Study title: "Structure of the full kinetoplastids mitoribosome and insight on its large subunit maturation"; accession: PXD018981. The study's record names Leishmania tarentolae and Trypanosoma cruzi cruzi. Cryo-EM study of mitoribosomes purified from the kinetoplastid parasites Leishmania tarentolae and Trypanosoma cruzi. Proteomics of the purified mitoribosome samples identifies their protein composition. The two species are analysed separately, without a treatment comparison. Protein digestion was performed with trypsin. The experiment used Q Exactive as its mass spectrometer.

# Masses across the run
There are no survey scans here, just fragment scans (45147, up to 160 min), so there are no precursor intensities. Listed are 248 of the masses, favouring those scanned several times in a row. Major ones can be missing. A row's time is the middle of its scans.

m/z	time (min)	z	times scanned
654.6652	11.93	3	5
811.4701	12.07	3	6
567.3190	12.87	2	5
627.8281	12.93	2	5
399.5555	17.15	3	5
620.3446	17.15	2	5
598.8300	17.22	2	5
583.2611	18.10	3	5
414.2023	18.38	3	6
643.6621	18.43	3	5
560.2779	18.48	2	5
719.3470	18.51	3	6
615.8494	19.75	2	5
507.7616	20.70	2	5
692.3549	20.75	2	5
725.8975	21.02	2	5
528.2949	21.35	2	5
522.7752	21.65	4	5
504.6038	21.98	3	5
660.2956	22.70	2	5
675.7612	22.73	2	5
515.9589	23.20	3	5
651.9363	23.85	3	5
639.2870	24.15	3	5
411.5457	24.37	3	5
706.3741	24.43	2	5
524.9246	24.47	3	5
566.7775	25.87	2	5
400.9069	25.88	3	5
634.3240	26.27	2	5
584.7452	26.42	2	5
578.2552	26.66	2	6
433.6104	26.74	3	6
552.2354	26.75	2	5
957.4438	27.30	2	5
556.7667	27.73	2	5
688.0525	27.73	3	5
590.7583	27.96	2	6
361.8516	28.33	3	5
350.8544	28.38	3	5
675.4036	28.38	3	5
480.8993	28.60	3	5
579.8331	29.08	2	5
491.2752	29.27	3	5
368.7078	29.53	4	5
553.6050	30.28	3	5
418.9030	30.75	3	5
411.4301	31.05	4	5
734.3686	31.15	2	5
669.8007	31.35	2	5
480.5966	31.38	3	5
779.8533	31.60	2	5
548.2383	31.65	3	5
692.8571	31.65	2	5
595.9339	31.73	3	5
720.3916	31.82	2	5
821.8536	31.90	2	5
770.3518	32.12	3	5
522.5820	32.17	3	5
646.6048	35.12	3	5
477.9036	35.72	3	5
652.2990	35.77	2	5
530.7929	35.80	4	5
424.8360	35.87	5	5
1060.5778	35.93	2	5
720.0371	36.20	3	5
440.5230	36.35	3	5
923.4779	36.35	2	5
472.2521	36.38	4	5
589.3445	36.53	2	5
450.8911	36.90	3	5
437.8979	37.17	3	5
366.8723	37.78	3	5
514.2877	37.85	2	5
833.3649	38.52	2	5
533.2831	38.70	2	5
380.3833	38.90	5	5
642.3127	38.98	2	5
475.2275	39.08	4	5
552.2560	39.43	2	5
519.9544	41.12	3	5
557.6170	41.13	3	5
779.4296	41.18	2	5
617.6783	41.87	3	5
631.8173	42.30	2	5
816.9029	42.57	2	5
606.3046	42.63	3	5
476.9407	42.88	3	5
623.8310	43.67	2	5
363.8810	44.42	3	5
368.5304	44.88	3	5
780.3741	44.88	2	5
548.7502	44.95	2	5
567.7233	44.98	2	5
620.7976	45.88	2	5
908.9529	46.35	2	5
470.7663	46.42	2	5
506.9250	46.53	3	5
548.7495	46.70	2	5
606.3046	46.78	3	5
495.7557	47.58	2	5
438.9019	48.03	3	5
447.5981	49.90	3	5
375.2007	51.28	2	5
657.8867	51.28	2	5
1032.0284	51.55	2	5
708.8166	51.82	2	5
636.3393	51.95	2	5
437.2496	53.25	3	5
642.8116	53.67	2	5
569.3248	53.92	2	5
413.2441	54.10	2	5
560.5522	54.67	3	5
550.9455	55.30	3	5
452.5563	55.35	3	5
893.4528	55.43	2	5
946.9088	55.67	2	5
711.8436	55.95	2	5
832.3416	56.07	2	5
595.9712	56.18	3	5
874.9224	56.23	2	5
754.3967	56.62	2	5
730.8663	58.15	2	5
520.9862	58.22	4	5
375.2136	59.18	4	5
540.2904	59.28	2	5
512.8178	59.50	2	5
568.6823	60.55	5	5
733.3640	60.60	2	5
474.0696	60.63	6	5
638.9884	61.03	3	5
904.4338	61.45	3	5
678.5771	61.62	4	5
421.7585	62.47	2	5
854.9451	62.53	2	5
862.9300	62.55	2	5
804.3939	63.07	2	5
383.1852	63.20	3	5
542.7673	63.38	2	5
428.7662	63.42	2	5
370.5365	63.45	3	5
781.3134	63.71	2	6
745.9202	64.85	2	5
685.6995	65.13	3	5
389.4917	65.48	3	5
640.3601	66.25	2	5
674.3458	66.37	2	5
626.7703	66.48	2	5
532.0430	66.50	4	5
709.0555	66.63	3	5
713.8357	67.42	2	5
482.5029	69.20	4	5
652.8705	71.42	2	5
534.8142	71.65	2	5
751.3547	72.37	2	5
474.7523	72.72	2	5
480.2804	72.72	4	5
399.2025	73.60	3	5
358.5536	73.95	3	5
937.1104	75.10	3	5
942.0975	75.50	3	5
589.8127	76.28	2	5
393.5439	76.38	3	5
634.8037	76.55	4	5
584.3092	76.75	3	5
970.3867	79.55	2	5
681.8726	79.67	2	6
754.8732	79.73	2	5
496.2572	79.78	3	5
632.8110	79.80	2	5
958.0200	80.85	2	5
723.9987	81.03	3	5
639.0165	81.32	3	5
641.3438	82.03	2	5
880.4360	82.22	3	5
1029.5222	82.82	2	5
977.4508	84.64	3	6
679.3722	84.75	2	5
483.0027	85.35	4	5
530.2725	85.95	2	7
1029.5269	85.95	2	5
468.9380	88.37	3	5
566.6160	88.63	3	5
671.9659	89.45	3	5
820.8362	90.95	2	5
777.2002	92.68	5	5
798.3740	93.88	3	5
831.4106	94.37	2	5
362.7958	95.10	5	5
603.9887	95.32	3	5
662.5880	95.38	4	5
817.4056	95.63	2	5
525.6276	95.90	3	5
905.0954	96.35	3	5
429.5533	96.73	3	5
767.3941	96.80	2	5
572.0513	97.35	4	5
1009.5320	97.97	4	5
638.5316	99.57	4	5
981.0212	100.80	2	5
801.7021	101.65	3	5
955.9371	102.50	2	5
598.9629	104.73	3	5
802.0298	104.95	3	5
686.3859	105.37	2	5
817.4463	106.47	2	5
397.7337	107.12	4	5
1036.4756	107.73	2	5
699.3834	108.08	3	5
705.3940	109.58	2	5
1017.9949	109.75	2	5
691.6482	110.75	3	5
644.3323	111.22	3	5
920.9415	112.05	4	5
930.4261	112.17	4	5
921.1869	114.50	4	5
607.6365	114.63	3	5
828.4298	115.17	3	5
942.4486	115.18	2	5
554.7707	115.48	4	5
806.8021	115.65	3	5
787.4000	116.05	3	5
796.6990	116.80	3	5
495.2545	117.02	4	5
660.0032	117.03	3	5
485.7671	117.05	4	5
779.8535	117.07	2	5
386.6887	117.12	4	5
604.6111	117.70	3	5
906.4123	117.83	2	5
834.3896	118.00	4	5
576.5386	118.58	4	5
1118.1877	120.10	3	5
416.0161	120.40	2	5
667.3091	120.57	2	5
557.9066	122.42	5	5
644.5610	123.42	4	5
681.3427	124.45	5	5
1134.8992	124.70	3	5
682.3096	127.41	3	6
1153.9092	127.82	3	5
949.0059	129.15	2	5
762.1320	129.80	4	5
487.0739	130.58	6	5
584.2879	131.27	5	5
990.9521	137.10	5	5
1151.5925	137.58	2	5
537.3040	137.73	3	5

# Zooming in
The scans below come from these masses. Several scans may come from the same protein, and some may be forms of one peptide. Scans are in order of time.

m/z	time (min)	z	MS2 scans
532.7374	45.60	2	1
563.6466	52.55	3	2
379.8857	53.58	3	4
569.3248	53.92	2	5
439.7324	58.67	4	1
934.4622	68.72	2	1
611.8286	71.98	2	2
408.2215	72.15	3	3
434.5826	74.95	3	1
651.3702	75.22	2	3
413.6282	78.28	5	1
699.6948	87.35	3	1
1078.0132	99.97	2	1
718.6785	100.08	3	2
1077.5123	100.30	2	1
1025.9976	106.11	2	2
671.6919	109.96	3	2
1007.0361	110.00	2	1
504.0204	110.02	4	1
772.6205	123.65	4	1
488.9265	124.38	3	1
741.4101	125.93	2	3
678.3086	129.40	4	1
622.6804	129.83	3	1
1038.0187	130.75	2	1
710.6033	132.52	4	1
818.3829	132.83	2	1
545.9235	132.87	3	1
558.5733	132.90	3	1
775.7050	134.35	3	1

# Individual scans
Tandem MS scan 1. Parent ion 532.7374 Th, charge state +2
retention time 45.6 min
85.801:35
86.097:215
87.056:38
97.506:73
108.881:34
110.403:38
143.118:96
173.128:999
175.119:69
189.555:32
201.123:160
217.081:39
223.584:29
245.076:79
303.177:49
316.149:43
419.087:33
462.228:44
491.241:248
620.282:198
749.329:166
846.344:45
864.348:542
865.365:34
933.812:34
Proposed peptides:
1) SLDEEGMQR	secure, 99%
Protein: Chromosome passenger complex (CPC) protein INCENP N terminal (ECC02_001288, A0A7J6YFJ7, Trypanosoma cruzi)
Peaks accounted for:
85.801:35 = n/a
86.097:215 = imm L/I
87.056:38 = n/a
97.506:73 = n/a
108.881:34 = n/a
110.403:38 = n/a
143.118:96 = n/a
173.128:999 = a2
175.119:69 = y1
189.555:32 = n/a
201.123:160 = b2
217.081:39 = int DE-CO
223.584:29 = n/a
245.076:79 = int DE
303.177:49 = y2
316.149:43 = b3
419.087:33 = n/a
462.228:44 = n/a
491.241:248 = y4
620.282:198 = y5
749.329:166 = y6
846.344:45 = y7-H2O
864.348:542 = y7
865.365:34 = n/a
933.812:34 = n/a

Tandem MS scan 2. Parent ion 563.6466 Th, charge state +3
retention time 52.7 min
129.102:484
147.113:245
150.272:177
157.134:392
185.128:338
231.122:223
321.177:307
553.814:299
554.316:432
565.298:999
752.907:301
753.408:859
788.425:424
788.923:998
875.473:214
Proposed peptides:
1) IAIYRNQKHPFSSK	probable, 90%
Protein: Chromosome passenger complex (CPC) protein INCENP N terminal (ECC02_001288, A0A7J6YFJ7, Trypanosoma cruzi)
Peaks accounted for:
129.102:484 = y1-H2O
147.113:245 = y1
150.272:177 = n/a
157.134:392 = a2
185.128:338 = b2
231.122:223 = n/a
321.177:307 = y3
553.814:299 = b9-H2O++
554.316:432 = n/a
565.298:999 = y5
752.907:301 = y12++
753.408:859 = n/a
788.425:424 = y13++
788.923:998 = n/a
875.473:214 = n/a

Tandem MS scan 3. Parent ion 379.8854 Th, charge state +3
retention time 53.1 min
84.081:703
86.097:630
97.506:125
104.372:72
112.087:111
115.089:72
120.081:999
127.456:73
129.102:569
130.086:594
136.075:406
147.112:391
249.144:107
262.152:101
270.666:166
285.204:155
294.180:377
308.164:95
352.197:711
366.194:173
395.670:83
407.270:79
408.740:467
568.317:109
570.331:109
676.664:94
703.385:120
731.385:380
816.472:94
Proposed peptides:
1) RKPDAYIFK	secure, 99%
Protein: Chromosome passenger complex (CPC) protein INCENP N terminal (ECC02_001288, A0A7J6YFJ7, Trypanosoma cruzi)
Peaks accounted for:
84.081:703 = imm K-NH3
86.097:630 = imm L/I
97.506:125 = n/a
104.372:72 = n/a
112.087:111 = imm R-NH3
115.089:72 = n/a
120.081:999 = imm F
127.456:73 = n/a
129.102:569 = y1-H2O
130.086:594 = y1-NH3
136.075:406 = imm Y
147.112:391 = y1
249.144:107 = b4++
262.152:101 = n/a
270.666:166 = n/a
285.204:155 = b2
294.180:377 = y2
308.164:95 = n/a
352.197:711 = n/a
366.194:173 = b6++
395.670:83 = n/a
407.270:79 = y3
408.740:467 = n/a
568.317:109 = b5
570.331:109 = y4
676.664:94 = n/a
703.385:120 = a6
731.385:380 = b6
816.472:94 = n/a

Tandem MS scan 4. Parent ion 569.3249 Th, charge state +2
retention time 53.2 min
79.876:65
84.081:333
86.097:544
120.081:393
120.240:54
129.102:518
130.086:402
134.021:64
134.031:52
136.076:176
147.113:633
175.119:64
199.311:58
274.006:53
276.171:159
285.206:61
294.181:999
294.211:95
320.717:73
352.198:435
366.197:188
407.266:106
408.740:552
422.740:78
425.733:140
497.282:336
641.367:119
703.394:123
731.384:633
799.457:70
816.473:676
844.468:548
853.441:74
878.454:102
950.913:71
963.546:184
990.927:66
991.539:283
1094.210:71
Same neutral mass as scan 3, at another charge and at about the same time. The peaks in common include scan 3's b2, b6, b6++, y1, y2 and y3.
Proposed peptides:
1) RKPDAYIFK	secure, 98%
Protein: Chromosome passenger complex (CPC) protein INCENP N terminal (ECC02_001288, A0A7J6YFJ7, Trypanosoma cruzi)
Peaks accounted for:
79.876:65 = n/a
84.081:333 = imm K-NH3
86.097:544 = imm L/I
120.081:393 = imm F
120.240:54 = n/a
129.102:518 = y1-H2O
130.086:402 = y1-NH3
134.021:64 = n/a
134.031:52 = n/a
136.076:176 = imm Y
147.113:633 = y1
175.119:64 = n/a
199.311:58 = n/a
274.006:53 = n/a
276.171:159 = y2-H2O
285.206:61 = b2
294.181:999 = y2
294.211:95 = n/a
320.717:73 = n/a
352.198:435 = n/a
366.197:188 = b6++
407.266:106 = y3
408.740:552 = n/a
422.740:78 = b7++
425.733:140 = n/a
497.282:336 = b4
641.367:119 = y5
703.394:123 = a6
731.384:633 = b6
799.457:70 = n/a
816.473:676 = a7
844.468:548 = b7
853.441:74 = y7
878.454:102 = n/a
950.913:71 = n/a
963.546:184 = a8
990.927:66 = n/a
991.539:283 = b8
1094.210:71 = n/a

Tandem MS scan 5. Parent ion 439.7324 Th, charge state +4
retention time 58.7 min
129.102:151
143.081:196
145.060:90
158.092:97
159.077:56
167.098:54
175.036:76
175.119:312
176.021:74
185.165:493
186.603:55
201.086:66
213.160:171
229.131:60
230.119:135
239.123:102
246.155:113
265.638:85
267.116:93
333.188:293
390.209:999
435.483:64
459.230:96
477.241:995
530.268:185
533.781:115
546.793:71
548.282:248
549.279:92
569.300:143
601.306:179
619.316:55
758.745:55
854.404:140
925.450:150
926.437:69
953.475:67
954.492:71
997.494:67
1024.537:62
Proposed peptides:
1) YLDARDTSLALFGSAR	favoured, 75%
Protein: Uncharacterized protein (LtaPh_3010300, A0A640KMX7, Leishmania tarentolae), if the peptide is right
Peaks accounted for:
129.102:151 = n/a
143.081:196 = n/a
145.060:90 = n/a
158.092:97 = y1-NH3
159.077:56 = n/a
167.098:54 = y3++
175.036:76 = n/a
175.119:312 = y1
176.021:74 = n/a
185.165:493 = n/a
186.603:55 = y4-H2O++
201.086:66 = n/a
213.160:171 = n/a
229.131:60 = y2-NH3
230.119:135 = n/a
239.123:102 = n/a
246.155:113 = y2
265.638:85 = n/a
267.116:93 = n/a
333.188:293 = y3
390.209:999 = y4
435.483:64 = n/a
459.230:96 = n/a
477.241:995 = n/a
530.268:185 = n/a
533.781:115 = n/a
546.793:71 = n/a
548.282:248 = n/a
549.279:92 = n/a
569.300:143 = y11++
601.306:179 = b5-H2O
619.316:55 = b5
758.745:55 = n/a
854.404:140 = n/a
925.450:150 = n/a
926.437:69 = n/a
953.475:67 = n/a
954.492:71 = n/a
997.494:67 = n/a
1024.537:62 = n/a

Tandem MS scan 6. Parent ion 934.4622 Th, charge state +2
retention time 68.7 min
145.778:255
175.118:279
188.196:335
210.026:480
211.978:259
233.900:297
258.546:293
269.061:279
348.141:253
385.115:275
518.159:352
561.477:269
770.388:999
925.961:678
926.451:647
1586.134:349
Proposed peptides: no reliable match

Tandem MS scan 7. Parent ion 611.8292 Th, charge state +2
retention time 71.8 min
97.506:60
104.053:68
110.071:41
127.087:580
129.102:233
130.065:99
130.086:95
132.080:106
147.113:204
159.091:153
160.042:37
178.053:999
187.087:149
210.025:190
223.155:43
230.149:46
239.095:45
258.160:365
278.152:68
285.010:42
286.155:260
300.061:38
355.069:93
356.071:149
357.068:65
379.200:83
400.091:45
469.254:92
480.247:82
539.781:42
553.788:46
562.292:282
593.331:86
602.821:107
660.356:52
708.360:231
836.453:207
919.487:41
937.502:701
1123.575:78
Proposed peptides:
1) VWTKDLTTMK	secure, 99%
Protein: Chromosome passenger complex (CPC) protein INCENP N terminal (ECC02_001288, A0A7J6YFJ7, Trypanosoma cruzi)
Peaks accounted for:
97.506:60 = n/a
104.053:68 = imm M
110.071:41 = n/a
127.087:580 = n/a
129.102:233 = y1-H2O
130.065:99 = n/a
130.086:95 = y1-NH3
132.080:106 = n/a
147.113:204 = y1
159.091:153 = imm W
160.042:37 = n/a
178.053:999 = n/a
187.087:149 = n/a
210.025:190 = n/a
223.155:43 = n/a
230.149:46 = int TK
239.095:45 = n/a
258.160:365 = a2
278.152:68 = y2
285.010:42 = n/a
286.155:260 = b2
300.061:38 = n/a
355.069:93 = n/a
356.071:149 = n/a
357.068:65 = n/a
379.200:83 = y3
400.091:45 = n/a
469.254:92 = y8++
480.247:82 = y4
539.781:42 = n/a
553.788:46 = n/a
562.292:282 = y9++
593.331:86 = y5
602.821:107 = precursor-H2O++
660.356:52 = n/a
708.360:231 = y6
836.453:207 = y7
919.487:41 = y8-H2O
937.502:701 = y8
1123.575:78 = y9

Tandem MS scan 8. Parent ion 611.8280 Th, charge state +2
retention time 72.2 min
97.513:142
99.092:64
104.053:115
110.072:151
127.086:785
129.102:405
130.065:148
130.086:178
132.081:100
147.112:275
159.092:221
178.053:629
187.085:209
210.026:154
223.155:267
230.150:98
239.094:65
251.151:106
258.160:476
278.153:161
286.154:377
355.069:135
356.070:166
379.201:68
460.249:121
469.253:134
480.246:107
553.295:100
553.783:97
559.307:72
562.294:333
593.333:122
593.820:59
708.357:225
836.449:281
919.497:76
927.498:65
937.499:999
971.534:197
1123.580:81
The same precursor as scan 7 and at about the same time. Recurring here: scan 7's y4, y5, y6, y7, y8, y8++, y9 and y9++.
Proposed peptides:
1) VWTKDLTTMK	secure, 99%
Protein: Chromosome passenger complex (CPC) protein INCENP N terminal (ECC02_001288, A0A7J6YFJ7, Trypanosoma cruzi)
Peaks accounted for:
97.513:142 = n/a
99.092:64 = n/a
104.053:115 = imm M
110.072:151 = n/a
127.086:785 = n/a
129.102:405 = y1-H2O
130.065:148 = n/a
130.086:178 = y1-NH3
132.081:100 = n/a
147.112:275 = y1
159.092:221 = imm W
178.053:629 = n/a
187.085:209 = n/a
210.026:154 = n/a
223.155:267 = n/a
230.150:98 = int TK
239.094:65 = n/a
251.151:106 = n/a
258.160:476 = a2
278.153:161 = y2
286.154:377 = b2
355.069:135 = n/a
356.070:166 = n/a
379.201:68 = y3
460.249:121 = y8-H2O++
469.253:134 = y8++
480.246:107 = y4
553.295:100 = y9-H2O++
553.783:97 = y9-NH3++
559.307:72 = n/a
562.294:333 = y9++
593.333:122 = y5
593.820:59 = n/a
708.357:225 = y6
836.449:281 = y7
919.497:76 = y8-H2O
927.498:65 = b8-H2O
937.499:999 = y8
971.534:197 = n/a
1123.580:81 = y9

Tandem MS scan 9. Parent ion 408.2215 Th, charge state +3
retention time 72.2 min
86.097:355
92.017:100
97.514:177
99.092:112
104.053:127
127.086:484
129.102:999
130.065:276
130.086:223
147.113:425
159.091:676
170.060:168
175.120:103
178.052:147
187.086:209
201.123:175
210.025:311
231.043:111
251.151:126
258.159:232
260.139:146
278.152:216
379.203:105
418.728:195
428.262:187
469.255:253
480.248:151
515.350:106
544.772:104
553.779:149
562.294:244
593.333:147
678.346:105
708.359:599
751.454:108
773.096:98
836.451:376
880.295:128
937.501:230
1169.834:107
Same neutral mass as scan 7, in a different charge state and at about the same time. The peaks in common include scan 7's y3, y4, y5, y6, y7, y8, y8++ and y9++.
Proposed peptides:
1) VWTKDLTTMK	secure, 99%
Protein: Chromosome passenger complex (CPC) protein INCENP N terminal (ECC02_001288, A0A7J6YFJ7, Trypanosoma cruzi)
Peaks accounted for:
86.097:355 = imm L/I
92.017:100 = n/a
97.514:177 = n/a
99.092:112 = n/a
104.053:127 = imm M
127.086:484 = n/a
129.102:999 = y1-H2O
130.065:276 = n/a
130.086:223 = y1-NH3
147.113:425 = y1
159.091:676 = imm W
170.060:168 = n/a
175.120:103 = n/a
178.052:147 = n/a
187.086:209 = n/a
201.123:175 = n/a
210.025:311 = n/a
231.043:111 = n/a
251.151:126 = n/a
258.159:232 = a2
260.139:146 = n/a
278.152:216 = y2
379.203:105 = y3
418.728:195 = y7++
428.262:187 = n/a
469.255:253 = y8++
480.248:151 = y4
515.350:106 = n/a
544.772:104 = n/a
553.779:149 = y9-NH3++
562.294:244 = y9++
593.333:147 = y5
678.346:105 = n/a
708.359:599 = y6
751.454:108 = n/a
773.096:98 = n/a
836.451:376 = y7
880.295:128 = n/a
937.501:230 = y8
1169.834:107 = n/a

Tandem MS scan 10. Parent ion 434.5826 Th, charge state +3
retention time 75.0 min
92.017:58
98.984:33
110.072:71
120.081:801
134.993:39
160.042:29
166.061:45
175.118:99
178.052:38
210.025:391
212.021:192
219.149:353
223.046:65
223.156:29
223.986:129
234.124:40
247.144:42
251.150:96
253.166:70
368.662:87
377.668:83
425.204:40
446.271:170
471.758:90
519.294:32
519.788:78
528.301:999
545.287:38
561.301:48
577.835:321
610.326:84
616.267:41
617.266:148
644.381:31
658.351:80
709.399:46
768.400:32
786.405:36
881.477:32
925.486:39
Proposed peptides:
1) FVIRQPDGTLR	secure, 99%
Protein: Chromosome passenger complex (CPC) protein INCENP N terminal (ECC02_001288, A0A7J6YFJ7, Trypanosoma cruzi)
Peaks accounted for:
92.017:58 = n/a
98.984:33 = n/a
110.072:71 = n/a
120.081:801 = imm F
134.993:39 = n/a
160.042:29 = n/a
166.061:45 = n/a
175.118:99 = y1
178.052:38 = n/a
210.025:391 = n/a
212.021:192 = n/a
219.149:353 = a2
223.046:65 = n/a
223.156:29 = n/a
223.986:129 = n/a
234.124:40 = n/a
247.144:42 = b2
251.150:96 = n/a
253.166:70 = n/a
368.662:87 = n/a
377.668:83 = n/a
425.204:40 = n/a
446.271:170 = y4
471.758:90 = y8++
519.294:32 = y9-H2O++
519.788:78 = y9-NH3++
528.301:999 = y9++
545.287:38 = n/a
561.301:48 = y5
577.835:321 = y10++
610.326:84 = n/a
616.267:41 = n/a
617.266:148 = n/a
644.381:31 = b5
658.351:80 = y6
709.399:46 = n/a
768.400:32 = y7-H2O
786.405:36 = y7
881.477:32 = n/a
925.486:39 = y8-NH3

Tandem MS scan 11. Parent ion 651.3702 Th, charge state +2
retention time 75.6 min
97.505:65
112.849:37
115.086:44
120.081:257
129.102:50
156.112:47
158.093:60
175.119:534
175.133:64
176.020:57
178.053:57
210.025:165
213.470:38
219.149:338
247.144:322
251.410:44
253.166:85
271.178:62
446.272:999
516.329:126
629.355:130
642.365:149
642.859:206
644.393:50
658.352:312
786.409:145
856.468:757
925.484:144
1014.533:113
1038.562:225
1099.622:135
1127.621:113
The same neutral mass as scan 10, in a different charge state. The peaks in common include that scan's b2, b5, y1, y4, y6 and y7.
Proposed peptides:
1) FVIRQPDGTLR	secure, 99%
Protein: Chromosome passenger complex (CPC) protein INCENP N terminal (ECC02_001288, A0A7J6YFJ7, Trypanosoma cruzi)
Peaks accounted for:
97.505:65 = n/a
112.849:37 = n/a
115.086:44 = n/a
120.081:257 = imm F
129.102:50 = n/a
156.112:47 = n/a
158.093:60 = y1-NH3
175.119:534 = y1
175.133:64 = n/a
176.020:57 = n/a
178.053:57 = n/a
210.025:165 = n/a
213.470:38 = n/a
219.149:338 = a2
247.144:322 = b2
251.410:44 = n/a
253.166:85 = n/a
271.178:62 = y2-NH3
446.272:999 = y4
516.329:126 = b4
629.355:130 = n/a
642.365:149 = precursor-H2O++
642.859:206 = precursor-NH3++
644.393:50 = b5
658.352:312 = y6
786.409:145 = y7
856.468:757 = b7
925.484:144 = y8-NH3
1014.533:113 = b9
1038.562:225 = y9-NH3
1099.622:135 = a10
1127.621:113 = b10

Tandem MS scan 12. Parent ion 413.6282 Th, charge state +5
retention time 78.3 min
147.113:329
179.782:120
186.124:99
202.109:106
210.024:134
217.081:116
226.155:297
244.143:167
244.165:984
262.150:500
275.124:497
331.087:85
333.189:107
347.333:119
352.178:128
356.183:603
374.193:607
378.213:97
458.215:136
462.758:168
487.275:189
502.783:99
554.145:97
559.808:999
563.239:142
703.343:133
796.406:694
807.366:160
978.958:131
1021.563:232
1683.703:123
Proposed peptides:
1) HHVLTDPPKPIQWRDPK	probable, 90%
Protein: Chromosome passenger complex (CPC) protein INCENP N terminal (ECC02_001288, A0A7J6YFJ7, Trypanosoma cruzi)
Peaks accounted for:
147.113:329 = y1
179.782:120 = n/a
186.124:99 = n/a
202.109:106 = n/a
210.024:134 = n/a
217.081:116 = int TD
226.155:297 = y2-H2O
244.143:167 = b4++
244.165:984 = y2
262.150:500 = n/a
275.124:497 = b2
331.087:85 = n/a
333.189:107 = n/a
347.333:119 = n/a
352.178:128 = b6++
356.183:603 = b3-H2O
374.193:607 = b3
378.213:97 = n/a
458.215:136 = int WRD
462.758:168 = y7-H2O++
487.275:189 = b4
502.783:99 = n/a
554.145:97 = n/a
559.808:999 = n/a
563.239:142 = n/a
703.343:133 = b6
796.406:694 = int PIQWRD
807.366:160 = n/a
978.958:131 = n/a
1021.563:232 = y8-H2O
1683.703:123 = n/a

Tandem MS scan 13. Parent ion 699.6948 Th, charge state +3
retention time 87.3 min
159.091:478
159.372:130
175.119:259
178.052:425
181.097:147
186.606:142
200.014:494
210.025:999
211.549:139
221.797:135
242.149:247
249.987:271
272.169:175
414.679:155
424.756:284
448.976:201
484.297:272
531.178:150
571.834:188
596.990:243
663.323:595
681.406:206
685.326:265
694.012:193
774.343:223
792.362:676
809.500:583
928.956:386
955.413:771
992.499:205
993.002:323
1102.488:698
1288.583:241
Proposed peptides:
1) IQSRPVKWFYESHYTR	secure, 99%
Protein: Chromosome passenger complex (CPC) protein INCENP N terminal (ECC02_001288, A0A7J6YFJ7, Trypanosoma cruzi)
Peaks accounted for:
159.091:478 = imm W
159.372:130 = n/a
175.119:259 = y1
178.052:425 = n/a
181.097:147 = n/a
186.606:142 = n/a
200.014:494 = n/a
210.025:999 = n/a
211.549:139 = n/a
221.797:135 = n/a
242.149:247 = b2
249.987:271 = n/a
272.169:175 = n/a
414.679:155 = n/a
424.756:284 = n/a
448.976:201 = n/a
484.297:272 = n/a
531.178:150 = n/a
571.834:188 = b9++
596.990:243 = n/a
663.323:595 = y5
681.406:206 = b6
685.326:265 = n/a
694.012:193 = precursor-NH3+++
774.343:223 = y6-H2O
792.362:676 = y6
809.500:583 = b7
928.956:386 = n/a
955.413:771 = y7
992.499:205 = y15++
993.002:323 = y15++ iso1
1102.488:698 = y8
1288.583:241 = y9

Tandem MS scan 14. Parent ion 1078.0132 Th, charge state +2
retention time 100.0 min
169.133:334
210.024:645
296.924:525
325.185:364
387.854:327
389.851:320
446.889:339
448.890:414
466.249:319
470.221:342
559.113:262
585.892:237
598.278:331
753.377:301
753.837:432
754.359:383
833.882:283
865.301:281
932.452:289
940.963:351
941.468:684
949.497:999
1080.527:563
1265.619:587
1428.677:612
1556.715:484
Proposed peptides:
1) SGEPVQQYGQMPVWTGPHR via the M+1 peak	secure, 99%
Protein: Chromosome passenger complex (CPC) protein INCENP N terminal (ECC02_001288, A0A7J6YFJ7, Trypanosoma cruzi)
Peaks accounted for:
169.133:334 = n/a
210.024:645 = n/a
296.924:525 = n/a
325.185:364 = int PVQ
387.854:327 = n/a
389.851:320 = n/a
446.889:339 = n/a
448.890:414 = n/a
466.249:319 = y4
470.221:342 = b5
559.113:262 = n/a
585.892:237 = n/a
598.278:331 = b6
753.377:301 = y6
753.837:432 = n/a
754.359:383 = n/a
833.882:283 = y14-H2O++
865.301:281 = n/a
932.452:289 = y16-NH3++
940.963:351 = y16++
941.468:684 = y16++ iso1
949.497:999 = y8
1080.527:563 = y9
1265.619:587 = y11
1428.677:612 = y12
1556.715:484 = y13

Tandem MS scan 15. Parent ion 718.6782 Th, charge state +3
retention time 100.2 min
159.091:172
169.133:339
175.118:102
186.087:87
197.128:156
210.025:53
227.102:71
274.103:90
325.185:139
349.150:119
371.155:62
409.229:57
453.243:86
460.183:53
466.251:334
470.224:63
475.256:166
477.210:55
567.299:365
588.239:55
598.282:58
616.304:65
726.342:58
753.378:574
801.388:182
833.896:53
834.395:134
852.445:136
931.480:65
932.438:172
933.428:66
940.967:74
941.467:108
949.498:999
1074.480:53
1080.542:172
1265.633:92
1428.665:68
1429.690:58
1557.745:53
Proposed peptides:
1) SGEPVQQYGQMPVWTGPHR	secure, 99%
Protein: Chromosome passenger complex (CPC) protein INCENP N terminal (ECC02_001288, A0A7J6YFJ7, Trypanosoma cruzi)
Peaks accounted for:
159.091:172 = imm W
169.133:339 = int PV-CO
175.118:102 = y1
186.087:87 = int GQ
197.128:156 = int PV
210.025:53 = n/a
227.102:71 = int EP
274.103:90 = b3
325.185:139 = int PVQ
349.150:119 = int QYG
371.155:62 = b4
409.229:57 = y3
453.243:86 = int PVQQ
460.183:53 = n/a
466.251:334 = y4
470.224:63 = b5
475.256:166 = y8++
477.210:55 = int QQYG
567.299:365 = y5
588.239:55 = n/a
598.282:58 = b6
616.304:65 = int PVQQY
726.342:58 = b7
753.378:574 = y6
801.388:182 = n/a
833.896:53 = y14-H2O++
834.395:134 = y14-NH3++
852.445:136 = y7
931.480:65 = y8-H2O
932.438:172 = n/a
933.428:66 = n/a
940.967:74 = y16++
941.467:108 = y16++ iso1
949.498:999 = y8
1074.480:53 = b10
1080.542:172 = y9
1265.633:92 = y11
1428.665:68 = y12
1429.690:58 = n/a
1557.745:53 = n/a

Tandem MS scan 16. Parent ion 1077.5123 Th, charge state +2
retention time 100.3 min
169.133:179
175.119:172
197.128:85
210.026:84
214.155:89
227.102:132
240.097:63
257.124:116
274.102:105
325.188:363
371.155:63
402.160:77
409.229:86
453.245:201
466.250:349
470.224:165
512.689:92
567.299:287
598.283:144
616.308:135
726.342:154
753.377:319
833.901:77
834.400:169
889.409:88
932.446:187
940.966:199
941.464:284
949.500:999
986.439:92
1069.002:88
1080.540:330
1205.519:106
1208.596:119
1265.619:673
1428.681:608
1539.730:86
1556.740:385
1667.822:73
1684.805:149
Same neutral mass as scan 15, in a different charge state and at about the same time. Recurring here: that scan's y4, y5, y6, y8, y9, y11, y12 and y16++.
Proposed peptides:
1) SGEPVQQYGQMPVWTGPHR	secure, 99%
Protein: Chromosome passenger complex (CPC) protein INCENP N terminal (ECC02_001288, A0A7J6YFJ7, Trypanosoma cruzi)
Peaks accounted for:
169.133:179 = int PV-CO
175.119:172 = y1
197.128:85 = int PV
210.026:84 = n/a
214.155:89 = n/a
227.102:132 = int EP
240.097:63 = n/a
257.124:116 = int QQ
274.102:105 = b3
325.188:363 = int PVQ
371.155:63 = b4
402.160:77 = n/a
409.229:86 = y3
453.245:201 = int PVQQ
466.250:349 = y4
470.224:165 = b5
512.689:92 = n/a
567.299:287 = y5
598.283:144 = b6
616.308:135 = int PVQQY
726.342:154 = b7
753.377:319 = y6
833.901:77 = y14-H2O++
834.400:169 = n/a
889.409:88 = b8
932.446:187 = y16-NH3++
940.966:199 = y16++
941.464:284 = y16++ iso1
949.500:999 = y8
986.439:92 = n/a
1069.002:88 = precursor-NH3++
1080.540:330 = y9
1205.519:106 = b11
1208.596:119 = y10
1265.619:673 = y11
1428.681:608 = y12
1539.730:86 = n/a
1556.740:385 = y13
1667.822:73 = n/a
1684.805:149 = y14

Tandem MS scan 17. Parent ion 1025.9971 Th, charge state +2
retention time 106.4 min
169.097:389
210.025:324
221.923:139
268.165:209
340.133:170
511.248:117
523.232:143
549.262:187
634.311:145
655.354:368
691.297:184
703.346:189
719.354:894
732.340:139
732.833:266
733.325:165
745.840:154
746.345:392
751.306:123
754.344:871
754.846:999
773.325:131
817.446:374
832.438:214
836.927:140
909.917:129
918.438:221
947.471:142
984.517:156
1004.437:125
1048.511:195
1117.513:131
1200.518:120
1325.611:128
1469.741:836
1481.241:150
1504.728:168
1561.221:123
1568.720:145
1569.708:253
Proposed peptides: not identified
Some peaks fit a peptide that may have been co-isolated: LTPAVNENYTDIPVSNM(+15.99)R [z=2] - y4 523.232, y6 719.354, y7 832.438, y9 1048.511, y11 1325.611

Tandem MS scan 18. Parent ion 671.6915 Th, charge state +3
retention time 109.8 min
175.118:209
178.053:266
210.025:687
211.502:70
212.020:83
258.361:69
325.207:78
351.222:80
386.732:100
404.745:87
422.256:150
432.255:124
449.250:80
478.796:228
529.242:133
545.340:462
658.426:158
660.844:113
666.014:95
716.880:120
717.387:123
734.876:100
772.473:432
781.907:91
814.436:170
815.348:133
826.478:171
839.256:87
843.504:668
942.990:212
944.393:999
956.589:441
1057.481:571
Proposed peptides:
1) KGEAAQDDEILANIIKER	secure, 99%
Protein: Chromosome passenger complex (CPC) protein INCENP N terminal (ECC02_001288, A0A7J6YFJ7, Trypanosoma cruzi)
Peaks accounted for:
175.118:209 = y1
178.053:266 = n/a
210.025:687 = n/a
211.502:70 = n/a
212.020:83 = n/a
258.361:69 = n/a
325.207:78 = n/a
351.222:80 = n/a
386.732:100 = y6++
404.745:87 = n/a
422.256:150 = y7++
432.255:124 = y3
449.250:80 = n/a
478.796:228 = y8++
529.242:133 = b10++
545.340:462 = y4
658.426:158 = y5
660.844:113 = n/a
666.014:95 = precursor-NH3+++
716.880:120 = n/a
717.387:123 = n/a
734.876:100 = b14++
772.473:432 = y6
781.907:91 = n/a
814.436:170 = y14++
815.348:133 = b8
826.478:171 = y7-NH3
839.256:87 = n/a
843.504:668 = y7
942.990:212 = y17++
944.393:999 = b9
956.589:441 = y8
1057.481:571 = b10

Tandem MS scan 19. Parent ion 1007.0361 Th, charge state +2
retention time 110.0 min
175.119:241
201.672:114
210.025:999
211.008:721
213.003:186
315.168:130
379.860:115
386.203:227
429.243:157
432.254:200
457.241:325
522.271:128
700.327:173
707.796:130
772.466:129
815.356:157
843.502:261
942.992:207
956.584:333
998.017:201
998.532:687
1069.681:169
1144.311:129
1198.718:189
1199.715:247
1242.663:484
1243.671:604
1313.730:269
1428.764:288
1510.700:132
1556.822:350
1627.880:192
The same neutral mass as scan 18, at another charge and at about the same time. Shared peaks include scan 18's b8, y1, y3, y6, y7, y8 and y17++.
Proposed peptides:
1) KGEAAQDDEILANIIKER	secure, 99%
Protein: Chromosome passenger complex (CPC) protein INCENP N terminal (ECC02_001288, A0A7J6YFJ7, Trypanosoma cruzi)
Peaks accounted for:
175.119:241 = y1
201.672:114 = n/a
210.025:999 = n/a
211.008:721 = n/a
213.003:186 = n/a
315.168:130 = b3
379.860:115 = n/a
386.203:227 = b4
429.243:157 = a5
432.254:200 = y3
457.241:325 = b5
522.271:128 = n/a
700.327:173 = b7
707.796:130 = n/a
772.466:129 = y6
815.356:157 = b8
843.502:261 = y7
942.992:207 = y17++
956.584:333 = y8
998.017:201 = precursor-H2O++
998.532:687 = precursor-NH3++
1069.681:169 = y9
1144.311:129 = n/a
1198.718:189 = y10
1199.715:247 = y10 iso1
1242.663:484 = n/a
1243.671:604 = n/a
1313.730:269 = y11
1428.764:288 = y12
1510.700:132 = n/a
1556.822:350 = y13
1627.880:192 = y14

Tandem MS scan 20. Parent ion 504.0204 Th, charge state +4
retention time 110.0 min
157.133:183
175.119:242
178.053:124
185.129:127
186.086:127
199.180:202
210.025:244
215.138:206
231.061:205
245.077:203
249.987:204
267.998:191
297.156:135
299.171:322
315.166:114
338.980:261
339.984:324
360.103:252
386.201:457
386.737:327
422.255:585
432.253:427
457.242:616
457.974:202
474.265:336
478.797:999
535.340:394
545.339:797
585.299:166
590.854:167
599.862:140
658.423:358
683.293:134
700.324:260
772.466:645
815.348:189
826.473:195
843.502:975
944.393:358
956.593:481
Same neutral mass as scan 18, in a different charge state and at about the same time. Shared peaks include scan 18's y4, y5, y6, y6++, y7, y7++, y8 and y8++.
Proposed peptides:
1) KGEAAQDDEILANIIKER	secure, 99%
Protein: Chromosome passenger complex (CPC) protein INCENP N terminal (ECC02_001288, A0A7J6YFJ7, Trypanosoma cruzi)
Peaks accounted for:
157.133:183 = int LA-CO
175.119:242 = y1
178.053:124 = n/a
185.129:127 = int LA
186.086:127 = int AN
199.180:202 = n/a
210.025:244 = n/a
215.138:206 = n/a
231.061:205 = int DD
245.077:203 = int DE
249.987:204 = n/a
267.998:191 = n/a
297.156:135 = b3-H2O
299.171:322 = int LAN
315.166:114 = b3
338.980:261 = n/a
339.984:324 = n/a
360.103:252 = int DDE
386.201:457 = b4
386.737:327 = y6++
422.255:585 = y7++
432.253:427 = y3
457.242:616 = b5
457.974:202 = n/a
474.265:336 = n/a
478.797:999 = y8++
535.340:394 = y9++
545.339:797 = y4
585.299:166 = b6
590.854:167 = y10-H2O++
599.862:140 = y10++
658.423:358 = y5
683.293:134 = b7-NH3
700.324:260 = b7
772.466:645 = y6
815.348:189 = b8
826.473:195 = y7-NH3
843.502:975 = y7
944.393:358 = b9
956.593:481 = y8

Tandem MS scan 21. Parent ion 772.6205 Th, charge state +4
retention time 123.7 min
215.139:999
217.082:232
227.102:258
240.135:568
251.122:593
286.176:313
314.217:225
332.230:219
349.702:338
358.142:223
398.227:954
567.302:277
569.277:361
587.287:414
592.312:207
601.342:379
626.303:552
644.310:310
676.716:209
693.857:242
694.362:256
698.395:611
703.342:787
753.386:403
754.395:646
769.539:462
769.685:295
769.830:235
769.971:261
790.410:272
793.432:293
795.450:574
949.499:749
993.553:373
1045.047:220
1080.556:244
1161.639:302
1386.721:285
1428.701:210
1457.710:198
Against scan 15, the neutral mass is about 933.44 Da heavier. Shared peaks include that scan's y5, y6, y8 and y9.
Proposed peptides:
1) MFPEMIGKSGEPVQQYGQMPVWTGPHR	uncertain, 60%
Protein: Chromosome passenger complex (CPC) protein INCENP N terminal (ECC02_001288, A0A7J6YFJ7, Trypanosoma cruzi), if the peptide is right
Peaks accounted for:
215.139:999 = n/a
217.082:232 = n/a
227.102:258 = n/a
240.135:568 = n/a
251.122:593 = a2
286.176:313 = n/a
314.217:225 = n/a
332.230:219 = n/a
349.702:338 = n/a
358.142:223 = n/a
398.227:954 = n/a
567.302:277 = y5
569.277:361 = n/a
587.287:414 = n/a
592.312:207 = n/a
601.342:379 = n/a
626.303:552 = n/a
644.310:310 = n/a
676.716:209 = n/a
693.857:242 = n/a
694.362:256 = n/a
698.395:611 = n/a
703.342:787 = n/a
753.386:403 = y6
754.395:646 = n/a
769.539:462 = n/a
769.685:295 = n/a
769.830:235 = n/a
769.971:261 = n/a
790.410:272 = n/a
793.432:293 = n/a
795.450:574 = n/a
949.499:749 = y8
993.553:373 = n/a
1045.047:220 = n/a
1080.556:244 = y9
1161.639:302 = n/a
1386.721:285 = n/a
1428.701:210 = y12
1457.710:198 = n/a

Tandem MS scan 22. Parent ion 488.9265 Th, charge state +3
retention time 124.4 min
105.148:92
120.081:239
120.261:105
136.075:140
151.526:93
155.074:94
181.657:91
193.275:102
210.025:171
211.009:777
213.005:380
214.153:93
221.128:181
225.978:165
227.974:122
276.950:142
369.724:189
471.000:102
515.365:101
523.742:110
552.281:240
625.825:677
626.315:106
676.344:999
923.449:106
Proposed peptides:
1) ITFYSDRFLFR	probable, 90%
Protein: Chromosome passenger complex (CPC) protein INCENP N terminal (ECC02_001288, A0A7J6YFJ7, Trypanosoma cruzi)
Peaks accounted for:
105.148:92 = n/a
120.081:239 = imm F
120.261:105 = n/a
136.075:140 = imm Y
151.526:93 = n/a
155.074:94 = n/a
181.657:91 = n/a
193.275:102 = n/a
210.025:171 = n/a
211.009:777 = n/a
213.005:380 = n/a
214.153:93 = n/a
221.128:181 = n/a
225.978:165 = n/a
227.974:122 = n/a
276.950:142 = n/a
369.724:189 = y5++
471.000:102 = n/a
515.365:101 = n/a
523.742:110 = n/a
552.281:240 = y8++
625.825:677 = y9++
626.315:106 = n/a
676.344:999 = y10++
923.449:106 = n/a

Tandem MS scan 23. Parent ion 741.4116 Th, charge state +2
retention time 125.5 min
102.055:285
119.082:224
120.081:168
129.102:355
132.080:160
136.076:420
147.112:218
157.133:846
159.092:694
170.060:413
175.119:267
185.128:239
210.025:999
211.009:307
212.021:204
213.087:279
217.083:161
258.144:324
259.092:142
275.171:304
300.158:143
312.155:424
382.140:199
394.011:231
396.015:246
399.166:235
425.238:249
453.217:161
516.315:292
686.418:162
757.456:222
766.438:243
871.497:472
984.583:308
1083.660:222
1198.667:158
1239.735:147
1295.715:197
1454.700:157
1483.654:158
Proposed peptides:
1) WPDVINAAVQIQK	secure, 99%
Protein: Chromosome passenger complex (CPC) protein INCENP N terminal (ECC02_001288, A0A7J6YFJ7, Trypanosoma cruzi)
Peaks accounted for:
102.055:285 = n/a
119.082:224 = n/a
120.081:168 = n/a
129.102:355 = y1-H2O
132.080:160 = n/a
136.076:420 = n/a
147.112:218 = y1
157.133:846 = n/a
159.092:694 = imm W
170.060:413 = n/a
175.119:267 = n/a
185.128:239 = n/a
210.025:999 = n/a
211.009:307 = n/a
212.021:204 = n/a
213.087:279 = n/a
217.083:161 = n/a
258.144:324 = y2-NH3
259.092:142 = n/a
275.171:304 = y2
300.158:143 = n/a
312.155:424 = int PDV
382.140:199 = n/a
394.011:231 = n/a
396.015:246 = n/a
399.166:235 = b3
425.238:249 = int PDVI
453.217:161 = n/a
516.315:292 = y4
686.418:162 = y6
757.456:222 = y7
766.438:243 = n/a
871.497:472 = y8
984.583:308 = y9
1083.660:222 = y10
1198.667:158 = y11
1239.735:147 = n/a
1295.715:197 = n/a
1454.700:157 = n/a
1483.654:158 = n/a

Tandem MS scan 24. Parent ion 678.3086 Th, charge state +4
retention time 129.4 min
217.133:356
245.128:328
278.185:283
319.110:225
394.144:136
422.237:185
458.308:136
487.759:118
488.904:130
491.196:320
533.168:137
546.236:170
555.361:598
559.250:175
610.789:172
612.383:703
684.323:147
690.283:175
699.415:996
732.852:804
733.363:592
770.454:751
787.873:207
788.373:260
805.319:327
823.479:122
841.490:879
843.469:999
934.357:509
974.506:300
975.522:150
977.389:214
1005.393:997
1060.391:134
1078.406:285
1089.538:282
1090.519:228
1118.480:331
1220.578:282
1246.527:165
Proposed peptides:
1) ARSEDMDEALQPFMDMPQSLKDR	probable, 90%
Protein: Chromosome passenger complex (CPC) protein INCENP N terminal (ECC02_001288, A0A7J6YFJ7, Trypanosoma cruzi)
Peaks accounted for:
217.133:356 = int PF-CO
245.128:328 = int PF
278.185:283 = n/a
319.110:225 = n/a
394.144:136 = int FMD
422.237:185 = y7++
458.308:136 = n/a
487.759:118 = y8++
488.904:130 = y12+++
491.196:320 = int PFMD
533.168:137 = n/a
546.236:170 = n/a
555.361:598 = n/a
559.250:175 = b5
610.789:172 = y10++
612.383:703 = n/a
684.323:147 = y11++
690.283:175 = b6
699.415:996 = n/a
732.852:804 = y12++
733.363:592 = n/a
770.454:751 = n/a
787.873:207 = y13-H2O++
788.373:260 = y13-NH3++
805.319:327 = b7
823.479:122 = n/a
841.490:879 = n/a
843.469:999 = y7
934.357:509 = b8
974.506:300 = y8
975.522:150 = n/a
977.389:214 = n/a
1005.393:997 = b9
1060.391:134 = n/a
1078.406:285 = n/a
1089.538:282 = y9
1090.519:228 = n/a
1118.480:331 = b10
1220.578:282 = y10
1246.527:165 = b11

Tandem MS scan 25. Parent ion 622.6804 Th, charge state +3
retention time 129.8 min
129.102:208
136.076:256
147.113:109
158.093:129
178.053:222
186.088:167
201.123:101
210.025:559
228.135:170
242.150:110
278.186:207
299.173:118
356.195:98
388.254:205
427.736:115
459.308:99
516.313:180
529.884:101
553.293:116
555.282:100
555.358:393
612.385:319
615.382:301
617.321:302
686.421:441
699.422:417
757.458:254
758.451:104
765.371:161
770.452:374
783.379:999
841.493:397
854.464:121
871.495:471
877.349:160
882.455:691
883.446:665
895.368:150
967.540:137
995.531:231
Compared with scan 23, this peptide measures about 384.21 Da heavier. The peaks in common include that scan's y1, y4, y6, y7 and y8. Moved by the same mass: that scan's b3 to 783.379 (b6 here).
Proposed peptides:
1) EVRWPDVINAAVQIQK	secure, 99%
Protein: Chromosome passenger complex (CPC) protein INCENP N terminal (ECC02_001288, A0A7J6YFJ7, Trypanosoma cruzi)
Peaks accounted for:
129.102:208 = y1-H2O
136.076:256 = n/a
147.113:109 = y1
158.093:129 = int NA-CO
178.053:222 = n/a
186.088:167 = int NA
201.123:101 = a2
210.025:559 = n/a
228.135:170 = int IN
242.150:110 = int QI
278.186:207 = n/a
299.173:118 = int INA
356.195:98 = int NAAV
388.254:205 = y3
427.736:115 = y8-NH3++
459.308:99 = n/a
516.313:180 = y4
529.884:101 = n/a
553.293:116 = b4-H2O
555.282:100 = n/a
555.358:393 = n/a
612.385:319 = n/a
615.382:301 = y5
617.321:302 = b11-H2O++
686.421:441 = y6
699.422:417 = n/a
757.458:254 = y7
758.451:104 = n/a
765.371:161 = b6-H2O
770.452:374 = n/a
783.379:999 = b6
841.493:397 = n/a
854.464:121 = y8-NH3
871.495:471 = y8
877.349:160 = n/a
882.455:691 = b7
883.446:665 = n/a
895.368:150 = n/a
967.540:137 = a8
995.531:231 = b8

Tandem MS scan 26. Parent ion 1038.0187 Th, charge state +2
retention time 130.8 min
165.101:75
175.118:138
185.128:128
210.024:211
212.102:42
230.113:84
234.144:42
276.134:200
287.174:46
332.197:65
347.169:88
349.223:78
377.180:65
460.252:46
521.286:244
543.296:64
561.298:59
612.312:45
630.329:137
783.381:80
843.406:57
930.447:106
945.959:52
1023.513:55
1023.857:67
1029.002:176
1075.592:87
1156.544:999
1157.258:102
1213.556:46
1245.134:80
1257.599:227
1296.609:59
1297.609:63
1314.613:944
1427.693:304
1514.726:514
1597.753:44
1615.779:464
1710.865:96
Proposed peptides:
1) IAFQTSLGTPEFFDMSKR	secure, 99%
Protein: Chromosome passenger complex (CPC) protein INCENP N terminal (ECC02_001288, A0A7J6YFJ7, Trypanosoma cruzi)
Peaks accounted for:
165.101:75 = n/a
175.118:138 = y1
185.128:128 = b2
210.024:211 = n/a
212.102:42 = int QT-H2O
230.113:84 = int QT
234.144:42 = n/a
276.134:200 = int FQ
287.174:46 = n/a
332.197:65 = b3
347.169:88 = int AFQ
349.223:78 = n/a
377.180:65 = int FQT
460.252:46 = b4
521.286:244 = y4
543.296:64 = b5-H2O
561.298:59 = b5
612.312:45 = n/a
630.329:137 = b6-H2O
783.381:80 = y6
843.406:57 = n/a
930.447:106 = y7
945.959:52 = y16++
1023.513:55 = n/a
1023.857:67 = n/a
1029.002:176 = precursor-H2O++
1075.592:87 = n/a
1156.544:999 = y9
1157.258:102 = n/a
1213.556:46 = n/a
1245.134:80 = n/a
1257.599:227 = y10
1296.609:59 = y11-H2O
1297.609:63 = y11-H2O iso1
1314.613:944 = y11
1427.693:304 = y12
1514.726:514 = y13
1597.753:44 = y14-H2O
1615.779:464 = y14
1710.865:96 = n/a

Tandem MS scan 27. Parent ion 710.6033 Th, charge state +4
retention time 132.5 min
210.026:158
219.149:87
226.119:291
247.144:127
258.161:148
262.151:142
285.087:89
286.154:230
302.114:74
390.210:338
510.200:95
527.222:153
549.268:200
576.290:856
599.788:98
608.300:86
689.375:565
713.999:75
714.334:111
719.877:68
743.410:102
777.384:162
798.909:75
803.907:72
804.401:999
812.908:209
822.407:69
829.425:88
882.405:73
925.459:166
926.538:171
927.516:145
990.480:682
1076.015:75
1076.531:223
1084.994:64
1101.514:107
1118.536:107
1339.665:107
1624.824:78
Proposed peptides:
1) VWTKDLTTMKSFDAPQWDLWQSR	secure, 99%
Protein: Chromosome passenger complex (CPC) protein INCENP N terminal (ECC02_001288, A0A7J6YFJ7, Trypanosoma cruzi)
Peaks accounted for:
210.026:158 = n/a
219.149:87 = n/a
226.119:291 = int PQ
247.144:127 = n/a
258.161:148 = a2
262.151:142 = y2
285.087:89 = n/a
286.154:230 = b2
302.114:74 = int WD
390.210:338 = y3
510.200:95 = n/a
527.222:153 = int PQWD
549.268:200 = n/a
576.290:856 = y4
599.788:98 = y9-NH3++
608.300:86 = y9++
689.375:565 = y5
713.999:75 = n/a
714.334:111 = n/a
719.877:68 = b12++
743.410:102 = b6
777.384:162 = b13++
798.909:75 = n/a
803.907:72 = b14-H2O++
804.401:999 = y6
812.908:209 = b14++
822.407:69 = n/a
829.425:88 = n/a
882.405:73 = n/a
925.459:166 = b16++
926.538:171 = n/a
927.516:145 = n/a
990.480:682 = y7
1076.015:75 = b18++
1076.531:223 = b9
1084.994:64 = n/a
1101.514:107 = y8-NH3
1118.536:107 = y8
1339.665:107 = n/a
1624.824:78 = b14

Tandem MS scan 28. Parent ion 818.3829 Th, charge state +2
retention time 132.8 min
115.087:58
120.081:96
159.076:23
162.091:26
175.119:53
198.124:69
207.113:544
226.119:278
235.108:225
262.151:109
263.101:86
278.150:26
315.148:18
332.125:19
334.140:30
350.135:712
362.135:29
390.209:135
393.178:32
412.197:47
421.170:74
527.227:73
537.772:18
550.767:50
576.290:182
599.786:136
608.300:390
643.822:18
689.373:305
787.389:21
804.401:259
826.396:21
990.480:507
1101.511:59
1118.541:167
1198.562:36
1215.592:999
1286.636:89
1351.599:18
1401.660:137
Compared with scan 27, the neutral mass is about 1203.63 Da lighter. Shared peaks include that scan's y2, y3, y4, y5, y6, y7, y8 and y9++.
Proposed peptides:
1) SFDAPQWDLWQSR	secure, 99%
Protein: Chromosome passenger complex (CPC) protein INCENP N terminal (ECC02_001288, A0A7J6YFJ7, Trypanosoma cruzi)
Peaks accounted for:
115.087:58 = n/a
120.081:96 = imm F
159.076:23 = n/a
162.091:26 = n/a
175.119:53 = y1
198.124:69 = int PQ-CO
207.113:544 = a2
226.119:278 = int PQ
235.108:225 = b2
262.151:109 = y2
263.101:86 = int FD
278.150:26 = n/a
315.148:18 = int QW
332.125:19 = b3-H2O
334.140:30 = int FDA
350.135:712 = b3
362.135:29 = n/a
390.209:135 = y3
393.178:32 = a4
412.197:47 = int PQW
421.170:74 = b4
527.227:73 = int PQWD
537.772:18 = n/a
550.767:50 = y8-H2O++
576.290:182 = y4
599.786:136 = y9-NH3++
608.300:390 = y9++
643.822:18 = y10++
689.373:305 = y5
787.389:21 = n/a
804.401:259 = y6
826.396:21 = n/a
990.480:507 = y7
1101.511:59 = y8-NH3
1118.541:167 = y8
1198.562:36 = y9-NH3
1215.592:999 = y9
1286.636:89 = y10
1351.599:18 = n/a
1401.660:137 = y11

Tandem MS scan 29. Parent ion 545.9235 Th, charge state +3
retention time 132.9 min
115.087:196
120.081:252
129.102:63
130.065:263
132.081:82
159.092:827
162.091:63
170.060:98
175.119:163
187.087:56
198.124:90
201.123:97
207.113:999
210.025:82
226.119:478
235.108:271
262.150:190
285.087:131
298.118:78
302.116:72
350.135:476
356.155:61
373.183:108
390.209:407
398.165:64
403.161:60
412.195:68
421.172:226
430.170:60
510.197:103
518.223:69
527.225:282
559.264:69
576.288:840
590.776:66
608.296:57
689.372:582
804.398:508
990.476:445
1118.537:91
The same neutral mass as scan 28, in a different charge state and at about the same time. The peaks in common include that scan's y2, y3, y4, y5, y6, y7, y8 and y9++.
Proposed peptides:
1) SFDAPQWDLWQSR	secure, 99%
Protein: Chromosome passenger complex (CPC) protein INCENP N terminal (ECC02_001288, A0A7J6YFJ7, Trypanosoma cruzi)
Peaks accounted for:
115.087:196 = n/a
120.081:252 = imm F
129.102:63 = n/a
130.065:263 = n/a
132.081:82 = n/a
159.092:827 = imm W
162.091:63 = n/a
170.060:98 = n/a
175.119:163 = y1
187.087:56 = n/a
198.124:90 = int PQ-CO
201.123:97 = n/a
207.113:999 = a2
210.025:82 = n/a
226.119:478 = int PQ
235.108:271 = b2
262.150:190 = y2
285.087:131 = n/a
298.118:78 = n/a
302.116:72 = int WD
350.135:476 = b3
356.155:61 = n/a
373.183:108 = y3-NH3
390.209:407 = y3
398.165:64 = n/a
403.161:60 = b4-H2O
412.195:68 = int PQW
421.172:226 = b4
430.170:60 = int QWD
510.197:103 = n/a
518.223:69 = b5
527.225:282 = int PQWD
559.264:69 = y4-NH3
576.288:840 = y4
590.776:66 = n/a
608.296:57 = y9++
689.372:582 = y5
804.398:508 = y6
990.476:445 = y7
1118.537:91 = y8

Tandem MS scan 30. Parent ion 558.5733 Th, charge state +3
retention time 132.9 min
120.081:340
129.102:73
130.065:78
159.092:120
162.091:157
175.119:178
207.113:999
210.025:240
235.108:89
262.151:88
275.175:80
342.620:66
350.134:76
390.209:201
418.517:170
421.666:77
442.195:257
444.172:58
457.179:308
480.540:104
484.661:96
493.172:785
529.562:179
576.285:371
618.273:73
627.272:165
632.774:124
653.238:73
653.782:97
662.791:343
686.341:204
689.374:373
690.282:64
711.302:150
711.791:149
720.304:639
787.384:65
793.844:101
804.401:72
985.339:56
Compared with scan 28, this peptide measures about 37.95 Da heavier. Recurring here: that scan's b2, b3, y1, y2, y3, y4 and y5. Shifted by that mass, divided by the ion's charge: that scan's y9++ to 627.272, y10++ to 662.791.
Proposed peptides:
1) SFDAPQWDLWQSR and a calcium ion in place of two protons (+37.947 Da), position not fixed by the fragments	probable, 90%
Protein: Chromosome passenger complex (CPC) protein INCENP N terminal (ECC02_001288, A0A7J6YFJ7, Trypanosoma cruzi)
Peaks accounted for:
120.081:340 = imm F
129.102:73 = n/a
130.065:78 = n/a
159.092:120 = imm W
162.091:157 = n/a
175.119:178 = y1
207.113:999 = a2
210.025:240 = n/a
235.108:89 = b2
262.151:88 = y2
275.175:80 = n/a
342.620:66 = n/a
350.134:76 = b3
390.209:201 = y3
418.517:170 = n/a
421.666:77 = n/a
442.195:257 = y10+++
444.172:58 = n/a
457.179:308 = n/a
480.540:104 = y11+++
484.661:96 = n/a
493.172:785 = n/a
529.562:179 = y12+++
576.285:371 = y4
618.273:73 = y9-H2O++
627.272:165 = y9++
632.774:124 = n/a
653.238:73 = n/a
653.782:97 = y10-H2O++
662.791:343 = y10++
686.341:204 = n/a
689.374:373 = y5
690.282:64 = n/a
711.302:150 = y11-H2O++
711.791:149 = y11-NH3++
720.304:639 = y11++
787.384:65 = n/a
793.844:101 = y12++
804.401:72 = n/a
985.339:56 = b8

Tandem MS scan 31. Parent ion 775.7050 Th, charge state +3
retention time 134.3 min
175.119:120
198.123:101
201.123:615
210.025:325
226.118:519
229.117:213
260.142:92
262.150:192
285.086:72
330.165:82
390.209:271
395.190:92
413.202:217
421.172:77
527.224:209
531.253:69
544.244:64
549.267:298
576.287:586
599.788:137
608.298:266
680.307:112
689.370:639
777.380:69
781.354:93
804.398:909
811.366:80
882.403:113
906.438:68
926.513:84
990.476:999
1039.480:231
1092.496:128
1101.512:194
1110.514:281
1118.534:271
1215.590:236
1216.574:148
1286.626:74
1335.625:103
Against scan 27, this peptide measures about 514.29 Da lighter. Recurring here: that scan's y2, y3, y4, y5, y6, y7, y8 and y9++. Shifted by that mass: that scan's b6 to 229.117 (b2 here), b14 to 1110.514 (b10 here).
Proposed peptides:
1) DLTTMKSFDAPQWDLWQSR	secure, 99%
Protein: Chromosome passenger complex (CPC) protein INCENP N terminal (ECC02_001288, A0A7J6YFJ7, Trypanosoma cruzi)
Peaks accounted for:
175.119:120 = y1
198.123:101 = int PQ-CO
201.123:615 = a2
210.025:325 = n/a
226.118:519 = int PQ
229.117:213 = b2
260.142:92 = int MK
262.150:192 = y2
285.086:72 = n/a
330.165:82 = b3
390.209:271 = y3
395.190:92 = n/a
413.202:217 = b4-H2O
421.172:77 = int SFDA
527.224:209 = int PQWD
531.253:69 = n/a
544.244:64 = b5-H2O
549.267:298 = n/a
576.287:586 = y4
599.788:137 = y9-NH3++
608.298:266 = y9++
680.307:112 = n/a
689.370:639 = y5
777.380:69 = b7
781.354:93 = n/a
804.398:909 = y6
811.366:80 = n/a
882.403:113 = n/a
906.438:68 = b8-H2O
926.513:84 = n/a
990.476:999 = y7
1039.480:231 = b9
1092.496:128 = b10-H2O
1101.512:194 = y8-NH3
1110.514:281 = b10
1118.534:271 = y8
1215.590:236 = y9
1216.574:148 = n/a
1286.626:74 = y10
1335.625:103 = b12

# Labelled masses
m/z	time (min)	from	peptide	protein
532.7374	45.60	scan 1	SLDEEGMQR	Chromosome passenger complex (CPC) protein INCENP N terminal (A0A7J6YFJ7)
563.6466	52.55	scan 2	IAIYRNQKHPFSSK	Chromosome passenger complex (CPC) protein INCENP N terminal (A0A7J6YFJ7)
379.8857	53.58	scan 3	RKPDAYIFK	Chromosome passenger complex (CPC) protein INCENP N terminal (A0A7J6YFJ7)
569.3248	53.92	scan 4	RKPDAYIFK	Chromosome passenger complex (CPC) protein INCENP N terminal (A0A7J6YFJ7)
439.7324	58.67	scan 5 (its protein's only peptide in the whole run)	YLDARDTSLALFGSAR (uncertain)	Uncharacterized protein (A0A640KMX7), if the peptide is right (rests on one peptide)
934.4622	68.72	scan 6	not assigned	-
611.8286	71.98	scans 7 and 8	VWTKDLTTMK	Chromosome passenger complex (CPC) protein INCENP N terminal (A0A7J6YFJ7)
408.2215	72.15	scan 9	VWTKDLTTMK	Chromosome passenger complex (CPC) protein INCENP N terminal (A0A7J6YFJ7)
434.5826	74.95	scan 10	FVIRQPDGTLR	Chromosome passenger complex (CPC) protein INCENP N terminal (A0A7J6YFJ7)
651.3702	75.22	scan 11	FVIRQPDGTLR	Chromosome passenger complex (CPC) protein INCENP N terminal (A0A7J6YFJ7)
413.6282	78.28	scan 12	HHVLTDPPKPIQWRDPK	Chromosome passenger complex (CPC) protein INCENP N terminal (A0A7J6YFJ7)
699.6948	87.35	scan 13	IQSRPVKWFYESHYTR	Chromosome passenger complex (CPC) protein INCENP N terminal (A0A7J6YFJ7)
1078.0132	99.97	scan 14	SGEPVQQYGQMPVWTGPHR via the M+1 peak	Chromosome passenger complex (CPC) protein INCENP N terminal (A0A7J6YFJ7)
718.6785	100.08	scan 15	SGEPVQQYGQMPVWTGPHR	Chromosome passenger complex (CPC) protein INCENP N terminal (A0A7J6YFJ7)
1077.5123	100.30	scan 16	SGEPVQQYGQMPVWTGPHR	Chromosome passenger complex (CPC) protein INCENP N terminal (A0A7J6YFJ7)
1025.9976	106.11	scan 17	not assigned	-
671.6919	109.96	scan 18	KGEAAQDDEILANIIKER	Chromosome passenger complex (CPC) protein INCENP N terminal (A0A7J6YFJ7)
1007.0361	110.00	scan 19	KGEAAQDDEILANIIKER	Chromosome passenger complex (CPC) protein INCENP N terminal (A0A7J6YFJ7)
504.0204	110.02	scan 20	KGEAAQDDEILANIIKER	Chromosome passenger complex (CPC) protein INCENP N terminal (A0A7J6YFJ7)
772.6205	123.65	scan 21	MFPEMIGKSGEPVQQYGQMPVWTGPHR (uncertain)	Chromosome passenger complex (CPC) protein INCENP N terminal (A0A7J6YFJ7), if the peptide is right
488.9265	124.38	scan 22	ITFYSDRFLFR	Chromosome passenger complex (CPC) protein INCENP N terminal (A0A7J6YFJ7)
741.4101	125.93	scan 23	WPDVINAAVQIQK	Chromosome passenger complex (CPC) protein INCENP N terminal (A0A7J6YFJ7)
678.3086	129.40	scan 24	ARSEDMDEALQPFMDMPQSLKDR	Chromosome passenger complex (CPC) protein INCENP N terminal (A0A7J6YFJ7)
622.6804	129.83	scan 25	EVRWPDVINAAVQIQK	Chromosome passenger complex (CPC) protein INCENP N terminal (A0A7J6YFJ7)
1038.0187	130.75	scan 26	IAFQTSLGTPEFFDMSKR	Chromosome passenger complex (CPC) protein INCENP N terminal (A0A7J6YFJ7)
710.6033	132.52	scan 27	VWTKDLTTMKSFDAPQWDLWQSR	Chromosome passenger complex (CPC) protein INCENP N terminal (A0A7J6YFJ7)
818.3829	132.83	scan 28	SFDAPQWDLWQSR	Chromosome passenger complex (CPC) protein INCENP N terminal (A0A7J6YFJ7)
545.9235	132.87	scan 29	SFDAPQWDLWQSR	Chromosome passenger complex (CPC) protein INCENP N terminal (A0A7J6YFJ7)
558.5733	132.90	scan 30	SFDAPQWDLWQSR, carrying a calcium ion in place of two protons (+37.947 Da) at an undetermined site	Chromosome passenger complex (CPC) protein INCENP N terminal (A0A7J6YFJ7)
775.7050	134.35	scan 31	DLTTMKSFDAPQWDLWQSR	Chromosome passenger complex (CPC) protein INCENP N terminal (A0A7J6YFJ7)

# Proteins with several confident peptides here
- Scans 1, 2, 3, 4, 7, 8, 9, 10, 11, 12, 13, 14, 15, 16, 18, 19, 20, 22, 23, 24, 25, 26, 27, 28, 29, 30 and 31: 17 peptides of Chromosome passenger complex (CPC) protein INCENP N terminal (ECC02_001288, A0A7J6YFJ7, Trypanosoma cruzi). These scans cover residues 26-88, 124-137, 139-156, 186-194, 236-253, 354-364, 415-433, 472-482, 539-554 and 574-598 of its 603 residues. Scan 21 may belong here too.